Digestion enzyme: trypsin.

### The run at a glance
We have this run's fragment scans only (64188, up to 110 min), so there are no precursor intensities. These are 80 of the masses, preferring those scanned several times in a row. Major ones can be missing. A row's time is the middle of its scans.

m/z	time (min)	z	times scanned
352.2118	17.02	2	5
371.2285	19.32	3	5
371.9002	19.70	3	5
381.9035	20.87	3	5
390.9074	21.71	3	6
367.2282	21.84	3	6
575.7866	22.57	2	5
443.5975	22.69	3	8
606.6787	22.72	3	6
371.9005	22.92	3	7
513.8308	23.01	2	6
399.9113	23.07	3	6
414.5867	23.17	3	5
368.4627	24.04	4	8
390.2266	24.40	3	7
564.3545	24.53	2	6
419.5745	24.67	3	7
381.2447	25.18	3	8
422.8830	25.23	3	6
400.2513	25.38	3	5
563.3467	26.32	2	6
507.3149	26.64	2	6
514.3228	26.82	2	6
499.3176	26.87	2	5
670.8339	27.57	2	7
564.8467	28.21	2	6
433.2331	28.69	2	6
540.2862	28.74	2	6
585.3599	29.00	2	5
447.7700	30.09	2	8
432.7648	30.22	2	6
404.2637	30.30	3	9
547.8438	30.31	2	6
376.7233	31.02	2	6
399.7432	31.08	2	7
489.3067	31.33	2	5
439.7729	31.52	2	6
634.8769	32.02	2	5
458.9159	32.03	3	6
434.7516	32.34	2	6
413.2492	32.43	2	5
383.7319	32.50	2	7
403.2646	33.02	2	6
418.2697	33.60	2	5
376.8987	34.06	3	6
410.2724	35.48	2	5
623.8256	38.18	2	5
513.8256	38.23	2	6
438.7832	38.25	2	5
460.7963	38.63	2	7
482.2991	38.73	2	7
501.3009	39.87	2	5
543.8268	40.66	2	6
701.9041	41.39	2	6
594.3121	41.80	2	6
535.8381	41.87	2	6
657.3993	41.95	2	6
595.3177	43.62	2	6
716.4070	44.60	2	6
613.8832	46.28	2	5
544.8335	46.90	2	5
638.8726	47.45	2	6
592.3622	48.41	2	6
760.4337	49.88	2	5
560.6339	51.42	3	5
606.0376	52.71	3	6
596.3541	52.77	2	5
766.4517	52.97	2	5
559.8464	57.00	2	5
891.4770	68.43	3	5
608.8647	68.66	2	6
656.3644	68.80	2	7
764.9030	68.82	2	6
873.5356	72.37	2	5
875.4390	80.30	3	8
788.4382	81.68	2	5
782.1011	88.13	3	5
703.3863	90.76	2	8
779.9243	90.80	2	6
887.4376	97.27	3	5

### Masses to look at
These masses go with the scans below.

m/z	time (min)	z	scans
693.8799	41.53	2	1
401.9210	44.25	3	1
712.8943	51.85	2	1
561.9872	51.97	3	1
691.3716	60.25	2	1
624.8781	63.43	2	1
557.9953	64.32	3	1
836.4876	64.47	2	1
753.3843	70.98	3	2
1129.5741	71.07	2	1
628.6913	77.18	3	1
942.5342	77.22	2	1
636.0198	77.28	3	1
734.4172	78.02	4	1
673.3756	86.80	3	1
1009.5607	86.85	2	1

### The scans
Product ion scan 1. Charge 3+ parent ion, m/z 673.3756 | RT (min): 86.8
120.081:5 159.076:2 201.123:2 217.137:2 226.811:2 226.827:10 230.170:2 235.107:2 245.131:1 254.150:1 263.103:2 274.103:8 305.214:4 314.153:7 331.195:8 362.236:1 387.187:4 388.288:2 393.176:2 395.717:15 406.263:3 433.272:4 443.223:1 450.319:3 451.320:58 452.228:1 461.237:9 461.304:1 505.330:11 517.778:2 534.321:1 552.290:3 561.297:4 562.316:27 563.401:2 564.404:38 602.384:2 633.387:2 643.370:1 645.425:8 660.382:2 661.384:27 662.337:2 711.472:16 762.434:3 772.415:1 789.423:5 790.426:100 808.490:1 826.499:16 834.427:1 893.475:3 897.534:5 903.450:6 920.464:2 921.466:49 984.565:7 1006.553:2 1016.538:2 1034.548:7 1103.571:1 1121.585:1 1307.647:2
Top hit: [TMTpro]-GAEVEMLSADFLK[TMTpro] (confident)
Annotated peaks: y(1) 451.32 | y(2) 564.40 | y(3) 711.47 | y(4) 826.50 | y(5) 897.53 | y(6) 984.57 | b(1) 362.24 | b(2) 433.27 | b(3) 562.32 | b(4) 661.38 | b(5) 790.43 | b(6) 921.47 | b(7) 1034.55 | b(8) 1121.59 | b(10) 1307.65 | y(4)-H2O 808.49 | b(4)-H2O 643.37 | b(5)-H2O 772.42 | b(6)-H2O 903.45 | b(7)-H2O 1016.54 | b(8)-H2O 1103.57 | a(3) 534.32 | a(4) 633.39 | a(5) 762.43 | a(6) 893.48 | a(7) 1006.55 | internal-SA 159.08 | internal-LS 201.12 | internal-ML-CO 217.14 | internal-DF-CO 235.11 | internal-ML 245.13 | internal-DF 263.10 | internal-SAD 274.10 | internal-LSAD 387.19 | imm F 120.08 | cleaved tag 305.21

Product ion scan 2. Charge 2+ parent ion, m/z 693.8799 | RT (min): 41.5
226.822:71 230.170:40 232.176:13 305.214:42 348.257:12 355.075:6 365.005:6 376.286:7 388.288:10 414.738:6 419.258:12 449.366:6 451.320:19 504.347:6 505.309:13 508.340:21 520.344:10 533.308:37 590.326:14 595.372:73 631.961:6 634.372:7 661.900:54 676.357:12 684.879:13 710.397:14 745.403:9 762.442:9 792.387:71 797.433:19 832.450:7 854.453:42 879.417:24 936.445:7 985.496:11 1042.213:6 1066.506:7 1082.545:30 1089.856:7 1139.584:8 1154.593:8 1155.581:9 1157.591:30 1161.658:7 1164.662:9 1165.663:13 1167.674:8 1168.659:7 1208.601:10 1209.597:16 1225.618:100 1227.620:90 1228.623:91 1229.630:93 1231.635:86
Top hit: [TMTpro]-PMGSDSGK[TMTpro] (confident)
Annotated peaks: y(1) 451.32 | y(2) 508.34 | y(3) 595.37 | y(4) 710.40 | y(5) 797.43 | y(6) 854.45 | y(7) 985.50 | b(2) 533.31 | b(3) 590.33 | b(5) 792.39 | b(6) 879.42 | b(7) 936.45 | a(2) 505.31 | parent-H2O++ 684.88 | cleaved tag 305.21

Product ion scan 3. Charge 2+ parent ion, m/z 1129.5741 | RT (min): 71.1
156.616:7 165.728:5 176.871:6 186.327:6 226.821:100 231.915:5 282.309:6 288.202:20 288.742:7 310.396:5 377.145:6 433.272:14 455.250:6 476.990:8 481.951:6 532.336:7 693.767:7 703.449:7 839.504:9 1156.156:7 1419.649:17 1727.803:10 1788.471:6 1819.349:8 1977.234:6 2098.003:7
Top hit: [TMTpro]-QVGLHPEEYSFYTDLR (fairly confident)
Annotated peaks: y(2) 288.20 | y(11) 1419.65 | b(1) 433.27 | b(2) 532.34 | b(5) 839.50

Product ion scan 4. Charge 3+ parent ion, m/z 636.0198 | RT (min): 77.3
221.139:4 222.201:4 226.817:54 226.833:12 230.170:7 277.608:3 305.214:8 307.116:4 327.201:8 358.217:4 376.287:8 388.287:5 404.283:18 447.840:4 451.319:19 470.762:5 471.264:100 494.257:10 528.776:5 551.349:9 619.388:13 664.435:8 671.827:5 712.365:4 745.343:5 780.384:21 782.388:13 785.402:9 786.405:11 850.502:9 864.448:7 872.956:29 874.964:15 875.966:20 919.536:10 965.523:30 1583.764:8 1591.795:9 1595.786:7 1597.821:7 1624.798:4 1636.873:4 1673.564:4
Top hit: [TMTpro]-VFLADDPEEIK[TMTpro], carrying a sodium ion in place of a proton (+21.982 Da) at an undetermined site (fairly confident)
Annotated peaks: y(1) 451.32 | y(3)++ 358.22 | y(5)++ 471.26 | y(6)++ 528.78 | b(1) 404.28 | b(2) 551.35 | b(3) 664.44 | b(5) 850.50 | b(6) 965.52 | a(1) 376.29 | cleaved tag 305.21

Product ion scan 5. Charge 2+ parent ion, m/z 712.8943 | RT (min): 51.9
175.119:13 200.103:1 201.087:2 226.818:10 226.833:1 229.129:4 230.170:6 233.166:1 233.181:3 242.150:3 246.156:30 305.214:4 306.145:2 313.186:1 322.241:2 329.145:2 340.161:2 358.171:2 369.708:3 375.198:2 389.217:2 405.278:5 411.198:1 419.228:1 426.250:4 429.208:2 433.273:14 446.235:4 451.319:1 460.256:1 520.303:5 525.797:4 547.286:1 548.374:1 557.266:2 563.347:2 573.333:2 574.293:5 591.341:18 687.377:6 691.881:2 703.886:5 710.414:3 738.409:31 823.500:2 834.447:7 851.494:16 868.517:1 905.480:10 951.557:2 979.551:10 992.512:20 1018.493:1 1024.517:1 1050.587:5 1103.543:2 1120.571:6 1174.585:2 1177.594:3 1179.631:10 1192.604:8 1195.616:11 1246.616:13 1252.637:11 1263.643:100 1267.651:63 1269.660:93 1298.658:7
Top hit: [TMTpro]-QSAFLQAEAR (confident)
Annotated peaks: y(1) 175.12 | y(2) 246.16 | y(3) 375.20 | y(4) 446.24 | y(5) 574.29 | y(6) 687.38 | y(7) 834.45 | y(8) 905.48 | y(9) 992.51 | b(1) 433.27 | b(2) 520.30 | b(3) 591.34 | b(4) 738.41 | b(5) 851.49 | b(6) 979.55 | b(7) 1050.59 | b(8) 1179.63 | y(2)-NH3 229.13 | y(3)-NH3 358.17 | y(4)-NH3 429.21 | y(5)-NH3 557.27 | b(3)-H2O 573.33 | a(1) 405.28 | a(3) 563.35 | a(4) 710.41 | a(5) 823.50 | a(6) 951.56 | parent-H2O++ 703.89 | internal-SAF 306.15 | internal-LQA 313.19 | internal-QAE 329.15 | internal-FLQ 389.22 | internal-SAFL 419.23 | internal-AFLQ 460.26 | cleaved tag 305.21

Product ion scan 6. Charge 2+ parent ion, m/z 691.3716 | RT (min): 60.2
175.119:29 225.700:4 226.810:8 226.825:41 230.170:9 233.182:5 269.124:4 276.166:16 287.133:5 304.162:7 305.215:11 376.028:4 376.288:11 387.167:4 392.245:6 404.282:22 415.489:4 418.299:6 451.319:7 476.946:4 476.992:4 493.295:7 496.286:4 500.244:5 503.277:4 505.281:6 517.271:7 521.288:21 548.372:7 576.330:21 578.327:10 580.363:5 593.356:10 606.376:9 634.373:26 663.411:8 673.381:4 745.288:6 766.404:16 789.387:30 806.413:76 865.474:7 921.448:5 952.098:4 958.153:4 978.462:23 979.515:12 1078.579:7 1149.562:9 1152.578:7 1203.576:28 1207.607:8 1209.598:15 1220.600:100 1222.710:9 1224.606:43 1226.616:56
Top hit: [TMTpro]-VGDW[Trp->Kynurenin]VNVER (fairly confident)
Annotated peaks: y(1) 175.12 | y(2) 304.16 | y(4) 517.27 | y(6) 806.41 | y(7) 921.45 | y(8) 978.46 | b(1) 404.28 | b(3) 576.33 | b(4) 766.40 | b(5) 865.47 | b(6) 979.52 | b(7) 1078.58 | y(2)-NH3 287.13 | y(4)-NH3 500.24 | y(6)-NH3 789.39 | a(1) 376.29 | cleaved tag 305.22

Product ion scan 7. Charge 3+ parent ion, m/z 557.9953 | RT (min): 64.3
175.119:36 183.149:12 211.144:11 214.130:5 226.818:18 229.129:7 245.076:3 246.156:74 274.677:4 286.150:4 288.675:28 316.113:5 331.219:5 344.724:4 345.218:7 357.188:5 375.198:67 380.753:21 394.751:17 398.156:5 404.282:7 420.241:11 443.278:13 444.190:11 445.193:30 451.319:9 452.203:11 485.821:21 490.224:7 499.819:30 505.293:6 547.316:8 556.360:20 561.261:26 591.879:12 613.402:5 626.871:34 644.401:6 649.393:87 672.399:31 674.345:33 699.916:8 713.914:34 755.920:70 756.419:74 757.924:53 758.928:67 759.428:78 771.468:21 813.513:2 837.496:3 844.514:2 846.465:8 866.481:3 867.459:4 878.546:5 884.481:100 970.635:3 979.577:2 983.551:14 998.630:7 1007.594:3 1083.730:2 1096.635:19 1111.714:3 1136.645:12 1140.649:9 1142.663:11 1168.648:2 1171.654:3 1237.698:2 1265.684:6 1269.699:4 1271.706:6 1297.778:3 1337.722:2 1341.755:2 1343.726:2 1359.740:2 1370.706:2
Top hit: [TMTpro]-DRLVPIIADEAR (confident)
Annotated peaks: y(1) 175.12 | y(2) 246.16 | y(3) 375.20 | y(4) 490.22 | y(5) 561.26 | y(6) 674.35 | y(8) 884.48 | y(9) 983.55 | y(10) 1096.64 | y(11)++ 626.87 | b(1) 420.24 | b(2)++ 288.68 | b(3)++ 345.22 | b(4)++ 394.75 | b(5)++ 443.28 | b(6) 998.63 | b(6)++ 499.82 | b(7) 1111.71 | b(7)++ 556.36 | b(8)++ 591.88 | b(9) 1297.78 | b(9)++ 649.39 | b(10)++ 713.91 | y(2)-NH3 229.13 | y(3)-H2O 357.19 | y(8)-NH3 867.46 | b(3)-NH3 672.40 | b(4)-NH3 771.47 | a(6) 970.64 | internal-PI-CO 183.15 | internal-PI 211.14 | internal-DE 245.08 | internal-ADE 316.11

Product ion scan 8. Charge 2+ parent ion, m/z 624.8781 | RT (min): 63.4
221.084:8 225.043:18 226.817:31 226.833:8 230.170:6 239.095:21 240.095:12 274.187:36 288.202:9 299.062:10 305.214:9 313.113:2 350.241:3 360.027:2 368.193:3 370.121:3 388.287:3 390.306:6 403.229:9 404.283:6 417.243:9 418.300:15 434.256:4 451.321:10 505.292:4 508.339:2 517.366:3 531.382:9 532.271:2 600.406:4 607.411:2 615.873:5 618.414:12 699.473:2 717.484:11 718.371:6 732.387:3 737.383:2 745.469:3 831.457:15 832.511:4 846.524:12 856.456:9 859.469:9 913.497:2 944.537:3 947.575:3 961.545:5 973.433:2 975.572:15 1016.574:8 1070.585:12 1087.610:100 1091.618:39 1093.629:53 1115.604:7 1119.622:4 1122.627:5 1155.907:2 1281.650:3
Top hit: [TMTpro]-VITVDEIR (fairly confident)
Annotated peaks: y(2) 288.20 | y(3) 417.24 | y(4) 532.27 | y(6) 732.39 | b(1) 404.28 | b(2) 517.37 | b(3) 618.41 | b(4) 717.48 | b(5) 832.51 | b(6) 961.55 | b(3)-H2O 600.41 | b(4)-H2O 699.47 | parent-H2O++ 615.87 | cleaved tag 305.21

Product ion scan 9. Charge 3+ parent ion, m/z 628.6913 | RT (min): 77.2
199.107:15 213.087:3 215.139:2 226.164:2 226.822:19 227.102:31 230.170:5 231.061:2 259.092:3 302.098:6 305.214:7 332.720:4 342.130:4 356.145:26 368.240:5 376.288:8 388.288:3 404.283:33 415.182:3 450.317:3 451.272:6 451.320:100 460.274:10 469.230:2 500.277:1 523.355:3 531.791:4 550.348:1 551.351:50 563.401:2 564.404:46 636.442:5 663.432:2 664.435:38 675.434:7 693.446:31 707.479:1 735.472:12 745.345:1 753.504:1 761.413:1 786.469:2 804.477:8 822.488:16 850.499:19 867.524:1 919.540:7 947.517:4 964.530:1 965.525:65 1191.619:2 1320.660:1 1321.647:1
Compared with scan 4, the neutral mass is about 21.99 Da lighter. Shared peaks include scan 4's b(1), b(2), b(3), b(5), b(6) and y(1). Moved by the same mass, divided by the ion's charge: scan 4's y(5)++ to 460.27.
Top hit: [TMTpro]-VFLADDPEEIK[TMTpro] (confident)
Annotated peaks: y(1) 451.32 | y(1)++ 226.16 | y(2) 564.40 | y(3) 693.45 | y(4) 822.49 | y(5) 919.54 | y(5)++ 460.27 | b(1) 404.28 | b(2) 551.35 | b(3) 664.44 | b(4) 735.47 | b(5) 850.50 | b(6) 965.53 | b(8) 1191.62 | b(9) 1320.66 | y(3)-H2O 675.43 | y(4)-H2O 804.48 | y(5)-H2O++ 451.27 | b(6)-H2O 947.52 | a(1) 376.29 | a(2) 523.36 | a(3) 636.44 | a(4) 707.48 | internal-PE-CO 199.11 | internal-DP 213.09 | internal-PE 227.10 | internal-DD 231.06 | internal-EE 259.09 | internal-ADD 302.10 | internal-DPE 342.13 | internal-PEE 356.15 | internal-LADD 415.18 | internal-PEEI 469.23 | cleaved tag 305.21

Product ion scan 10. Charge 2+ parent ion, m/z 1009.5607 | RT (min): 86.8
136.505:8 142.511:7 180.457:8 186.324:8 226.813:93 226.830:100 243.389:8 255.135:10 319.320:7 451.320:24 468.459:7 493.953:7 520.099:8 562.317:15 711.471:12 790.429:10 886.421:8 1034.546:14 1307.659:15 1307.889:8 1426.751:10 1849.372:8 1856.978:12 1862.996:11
The same neutral mass as scan 1, at another charge and at about the same time. Shared peaks include scan 1's b(3), b(5), b(7), b(10), y(1) and y(3).
Top hit: [TMTpro]-GAEVEMLSADFLK[TMTpro] (fairly confident)
Annotated peaks: y(1) 451.32 | y(3) 711.47 | b(3) 562.32 | b(5) 790.43 | b(7) 1034.55 | b(10) 1307.66

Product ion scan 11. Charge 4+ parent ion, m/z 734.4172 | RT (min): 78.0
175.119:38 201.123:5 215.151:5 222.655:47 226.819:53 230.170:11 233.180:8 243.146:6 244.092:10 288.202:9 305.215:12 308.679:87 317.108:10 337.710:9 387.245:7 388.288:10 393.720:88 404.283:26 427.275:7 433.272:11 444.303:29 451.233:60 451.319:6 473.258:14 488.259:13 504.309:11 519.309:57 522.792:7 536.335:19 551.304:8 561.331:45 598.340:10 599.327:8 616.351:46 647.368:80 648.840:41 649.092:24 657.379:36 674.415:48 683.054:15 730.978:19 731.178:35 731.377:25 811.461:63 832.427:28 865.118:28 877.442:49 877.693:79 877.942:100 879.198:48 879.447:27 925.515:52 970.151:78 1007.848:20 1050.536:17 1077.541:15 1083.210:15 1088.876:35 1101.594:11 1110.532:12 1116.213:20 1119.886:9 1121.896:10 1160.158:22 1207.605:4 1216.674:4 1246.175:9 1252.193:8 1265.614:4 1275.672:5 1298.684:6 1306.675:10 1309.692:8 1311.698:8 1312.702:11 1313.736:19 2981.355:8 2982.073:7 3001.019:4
Top hit: [TMTpro]-GAAGIVDEK[TMTpro]GDLVGVITDGDIRR (confident)
Annotated peaks: y(1) 175.12 | y(3) 444.30 | y(3)++ 222.66 | y(5) 616.35 | y(5)++ 308.68 | y(6) 731.38 | y(7) 832.43 | y(8)++ 473.26 | y(9)++ 522.79 | y(10) 1101.59 | y(10)++ 551.30 | y(12)++ 657.38 | y(16)+++ 683.05 | b(2) 433.27 | b(3) 504.31 | b(4) 561.33 | b(5) 674.42 | b(11)++ 811.46 | b(18)++ 1160.16 | b(20)++ 1246.18 | y(3)-NH3 427.28 | y(5)-H2O 598.34 | y(5)-NH3 599.33 | cleaved tag 305.22

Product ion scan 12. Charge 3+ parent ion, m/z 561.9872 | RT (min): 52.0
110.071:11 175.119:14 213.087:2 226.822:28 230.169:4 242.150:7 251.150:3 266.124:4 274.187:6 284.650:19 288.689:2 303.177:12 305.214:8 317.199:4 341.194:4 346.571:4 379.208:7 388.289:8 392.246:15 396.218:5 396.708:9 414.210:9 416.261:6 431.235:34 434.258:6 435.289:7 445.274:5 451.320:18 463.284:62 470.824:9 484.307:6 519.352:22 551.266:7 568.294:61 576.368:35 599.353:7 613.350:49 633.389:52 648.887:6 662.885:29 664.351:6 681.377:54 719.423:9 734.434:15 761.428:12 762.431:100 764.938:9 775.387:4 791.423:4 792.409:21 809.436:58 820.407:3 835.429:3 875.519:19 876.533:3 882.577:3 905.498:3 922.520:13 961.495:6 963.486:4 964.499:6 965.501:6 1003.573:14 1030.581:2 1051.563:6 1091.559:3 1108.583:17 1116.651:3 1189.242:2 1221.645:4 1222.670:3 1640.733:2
Top hit: [TMTpro]-SALGEIQLHQQR (confident)
Annotated peaks: y(1) 175.12 | y(2) 303.18 | y(3) 431.24 | y(4) 568.29 | y(4)++ 284.65 | y(5) 681.38 | y(5)++ 341.19 | y(6) 809.44 | y(7) 922.52 | y(8) 1051.56 | y(9) 1108.58 | b(1) 392.25 | b(2) 463.28 | b(3) 576.37 | b(4) 633.39 | b(5) 762.43 | b(6) 875.52 | b(7) 1003.57 | b(8) 1116.65 | y(3)-NH3 414.21 | y(4)-NH3 551.27 | y(5)-NH3 664.35 | y(6)-NH3 792.41 | y(6)-NH3++ 396.71 | y(7)-NH3 905.50 | y(9)-NH3 1091.56 | b(2)-H2O 445.27 | a(2) 435.29 | a(5) 734.43 | internal-IQ 242.15 | internal-LH 251.15 | internal-HQ 266.12 | internal-QLH 379.21 | imm H 110.07 | cleaved tag 305.21

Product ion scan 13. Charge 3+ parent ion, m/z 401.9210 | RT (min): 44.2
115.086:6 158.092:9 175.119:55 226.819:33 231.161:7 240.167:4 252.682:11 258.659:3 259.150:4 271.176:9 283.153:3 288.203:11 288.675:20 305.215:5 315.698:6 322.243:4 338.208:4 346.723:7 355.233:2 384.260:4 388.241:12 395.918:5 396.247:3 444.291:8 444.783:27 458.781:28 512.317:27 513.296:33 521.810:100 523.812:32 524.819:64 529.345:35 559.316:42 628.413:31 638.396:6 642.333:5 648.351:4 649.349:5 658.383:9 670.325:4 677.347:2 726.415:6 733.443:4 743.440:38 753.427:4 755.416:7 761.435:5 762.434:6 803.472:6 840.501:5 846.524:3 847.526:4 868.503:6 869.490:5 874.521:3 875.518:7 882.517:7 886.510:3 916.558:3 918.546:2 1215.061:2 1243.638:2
Top hit: [TMTpro]-RDVQILR (tentative); alternatively [TMTpro]-RDVQLLR (doubtful)
These differ only by I and L, which have the same mass.
Annotated peaks, assuming the first: y(1) 175.12 | y(2) 288.20 | y(4) 529.35 | y(5) 628.41 | y(6) 743.44 | b(1)++ 231.16 | b(2)++ 288.68 | b(3)++ 338.21 | b(4) 803.47 | b(5) 916.56 | b(5)++ 458.78 | y(1)-NH3 158.09 | y(2)-NH3 271.18 | y(3)-NH3 384.26 | y(4)-NH3 512.32 | y(6)-NH3 726.42 | b(2)-NH3 559.32 | b(3)-NH3 658.38 | parent-H2O+++ 395.92 | parent-NH3+++ 396.25 | internal-QIL 355.23 | cleaved tag 305.22

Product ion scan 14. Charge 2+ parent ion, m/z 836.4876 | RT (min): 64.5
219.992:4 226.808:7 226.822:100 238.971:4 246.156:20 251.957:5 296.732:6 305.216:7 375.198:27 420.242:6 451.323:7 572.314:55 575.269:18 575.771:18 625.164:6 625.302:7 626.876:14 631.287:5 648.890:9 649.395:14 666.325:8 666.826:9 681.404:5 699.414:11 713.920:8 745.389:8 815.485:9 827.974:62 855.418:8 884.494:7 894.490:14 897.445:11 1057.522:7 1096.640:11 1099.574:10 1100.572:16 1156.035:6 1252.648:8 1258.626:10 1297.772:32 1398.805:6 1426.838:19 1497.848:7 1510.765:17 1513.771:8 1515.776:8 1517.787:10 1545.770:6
The same neutral mass as scan 7, in a different charge state and at about the same time. Recurring here: that scan's b(9), b(9)++, b(10)++, y(2), y(3), y(8), y(10) and y(11)++.
Top hit: [TMTpro]-DRLVPIIADEAR (fairly confident)
Annotated peaks: y(2) 246.16 | y(3) 375.20 | y(8) 884.49 | y(10) 1096.64 | y(11)++ 626.88 | b(1) 420.24 | b(9) 1297.77 | b(9)++ 649.40 | b(10) 1426.84 | b(10)++ 713.92 | b(11) 1497.85 | parent-NH3++ 827.97 | cleaved tag 305.22

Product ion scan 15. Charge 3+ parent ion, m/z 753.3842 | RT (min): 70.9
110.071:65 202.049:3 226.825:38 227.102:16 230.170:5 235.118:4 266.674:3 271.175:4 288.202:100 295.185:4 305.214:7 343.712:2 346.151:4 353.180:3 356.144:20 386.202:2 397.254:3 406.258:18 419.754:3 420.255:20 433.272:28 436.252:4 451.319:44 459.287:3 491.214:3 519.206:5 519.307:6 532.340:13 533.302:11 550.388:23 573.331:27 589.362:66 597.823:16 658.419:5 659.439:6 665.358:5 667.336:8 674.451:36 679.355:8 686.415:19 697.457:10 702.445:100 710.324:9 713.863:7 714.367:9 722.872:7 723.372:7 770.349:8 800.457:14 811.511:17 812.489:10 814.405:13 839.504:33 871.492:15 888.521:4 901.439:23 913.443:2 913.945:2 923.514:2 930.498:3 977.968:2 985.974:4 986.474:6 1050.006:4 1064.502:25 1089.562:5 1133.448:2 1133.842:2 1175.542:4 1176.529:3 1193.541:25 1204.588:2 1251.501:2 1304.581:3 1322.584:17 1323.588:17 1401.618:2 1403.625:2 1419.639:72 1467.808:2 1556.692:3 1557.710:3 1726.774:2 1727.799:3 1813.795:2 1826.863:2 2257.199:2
Same neutral mass as scan 3, at another charge and at about the same time. Shared peaks include scan 3's b(1), b(2), b(5), y(2) and y(11).
Top hit: [TMTpro]-QVGLHPEEYSFYTDLR (confident)
Annotated peaks: y(2) 288.20 | y(5) 667.34 | y(6) 814.41 | y(7) 901.44 | y(8) 1064.50 | y(9) 1193.54 | y(10) 1322.58 | y(11) 1419.64 | y(11)++ 710.32 | y(12) 1556.69 | y(15)++ 913.44 | b(1) 433.27 | b(2) 532.34 | b(3) 589.36 | b(4) 702.45 | b(5) 839.50 | b(5)++ 420.26 | b(7)++ 533.30 | b(8)++ 597.82 | b(9)++ 679.36 | b(10)++ 722.87 | b(14)++ 985.97 | y(2)-NH3 271.18 | y(3)-NH3 386.20 | y(9)-H2O 1175.54 | y(10)-H2O 1304.58 | y(11)-H2O 1401.62 | b(10)-H2O++ 713.86 | a(4) 674.45 | a(5) 811.51 | internal-PE 227.10 | internal-HP 235.12 | internal-PEE 356.14 | internal-PEEY 519.21 | imm H 110.07 | cleaved tag 305.21 | b(10)-H2O++ isotope 714.37 | b(10)++ isotope 723.37 | y(15)++ isotope 913.95 | b(14)++ isotope 986.47 | y(10) isotope 1323.59

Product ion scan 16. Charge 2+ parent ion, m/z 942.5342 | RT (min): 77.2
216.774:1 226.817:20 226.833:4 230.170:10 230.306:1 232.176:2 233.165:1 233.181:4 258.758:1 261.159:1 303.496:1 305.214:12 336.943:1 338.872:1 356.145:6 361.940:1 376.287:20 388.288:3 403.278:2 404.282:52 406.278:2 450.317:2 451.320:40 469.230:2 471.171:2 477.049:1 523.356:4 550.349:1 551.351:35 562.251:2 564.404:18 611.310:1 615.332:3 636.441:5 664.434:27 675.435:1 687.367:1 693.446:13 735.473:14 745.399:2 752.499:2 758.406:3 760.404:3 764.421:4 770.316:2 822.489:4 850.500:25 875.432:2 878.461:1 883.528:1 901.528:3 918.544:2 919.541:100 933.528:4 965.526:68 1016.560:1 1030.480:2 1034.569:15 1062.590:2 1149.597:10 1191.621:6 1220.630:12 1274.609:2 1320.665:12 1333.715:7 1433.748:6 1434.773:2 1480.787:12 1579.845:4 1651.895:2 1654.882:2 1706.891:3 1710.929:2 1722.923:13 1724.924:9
Same neutral mass as scan 9, in a different charge state and at about the same time. The peaks in common include scan 9's b(6), b(8), b(9), y(1), y(2), y(3), y(4) and y(5).
Top hit: [TMTpro]-VFLADDPEEIK[TMTpro] (confident)
Annotated peaks: y(1) 451.32 | y(2) 564.40 | y(3) 693.45 | y(4) 822.49 | y(5) 919.54 | y(6) 1034.57 | y(7) 1149.60 | y(8) 1220.63 | y(9) 1333.72 | y(10) 1480.79 | b(1) 404.28 | b(2) 551.35 | b(3) 664.43 | b(4) 735.47 | b(5) 850.50 | b(6) 965.53 | b(8) 1191.62 | b(9) 1320.67 | b(10) 1433.75 | y(3)-H2O 675.44 | y(5)-H2O 901.53 | y(6)-H2O 1016.56 | a(1) 376.29 | a(2) 523.36 | a(3) 636.44 | parent-H2O++ 933.53 | internal-FL-CO 233.17 | internal-FL 261.16 | internal-PEE 356.15 | internal-PEEI 469.23 | internal-DPEE 471.17 | cleaved tag 305.21

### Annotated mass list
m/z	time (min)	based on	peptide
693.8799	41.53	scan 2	[TMTpro]-PMGSDSGK[TMTpro]
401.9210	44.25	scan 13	[TMTpro]-RDVQILR (I or L uncertain)
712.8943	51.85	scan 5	[TMTpro]-QSAFLQAEAR
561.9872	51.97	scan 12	[TMTpro]-SALGEIQLHQQR
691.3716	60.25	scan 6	[TMTpro]-VGDW[Trp->Kynurenin]VNVER
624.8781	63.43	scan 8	[TMTpro]-VITVDEIR
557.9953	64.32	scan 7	[TMTpro]-DRLVPIIADEAR
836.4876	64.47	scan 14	[TMTpro]-DRLVPIIADEAR
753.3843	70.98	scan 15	[TMTpro]-QVGLHPEEYSFYTDLR
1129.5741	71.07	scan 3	[TMTpro]-QVGLHPEEYSFYTDLR
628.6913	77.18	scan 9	[TMTpro]-VFLADDPEEIK[TMTpro]
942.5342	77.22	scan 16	[TMTpro]-VFLADDPEEIK[TMTpro]
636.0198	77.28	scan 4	[TMTpro]-VFLADDPEEIK[TMTpro], carrying a sodium ion in place of a proton (+21.982 Da) at an undetermined site
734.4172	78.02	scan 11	[TMTpro]-GAAGIVDEK[TMTpro]GDLVGVITDGDIRR
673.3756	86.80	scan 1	[TMTpro]-GAEVEMLSADFLK[TMTpro]
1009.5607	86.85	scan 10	[TMTpro]-GAEVEMLSADFLK[TMTpro]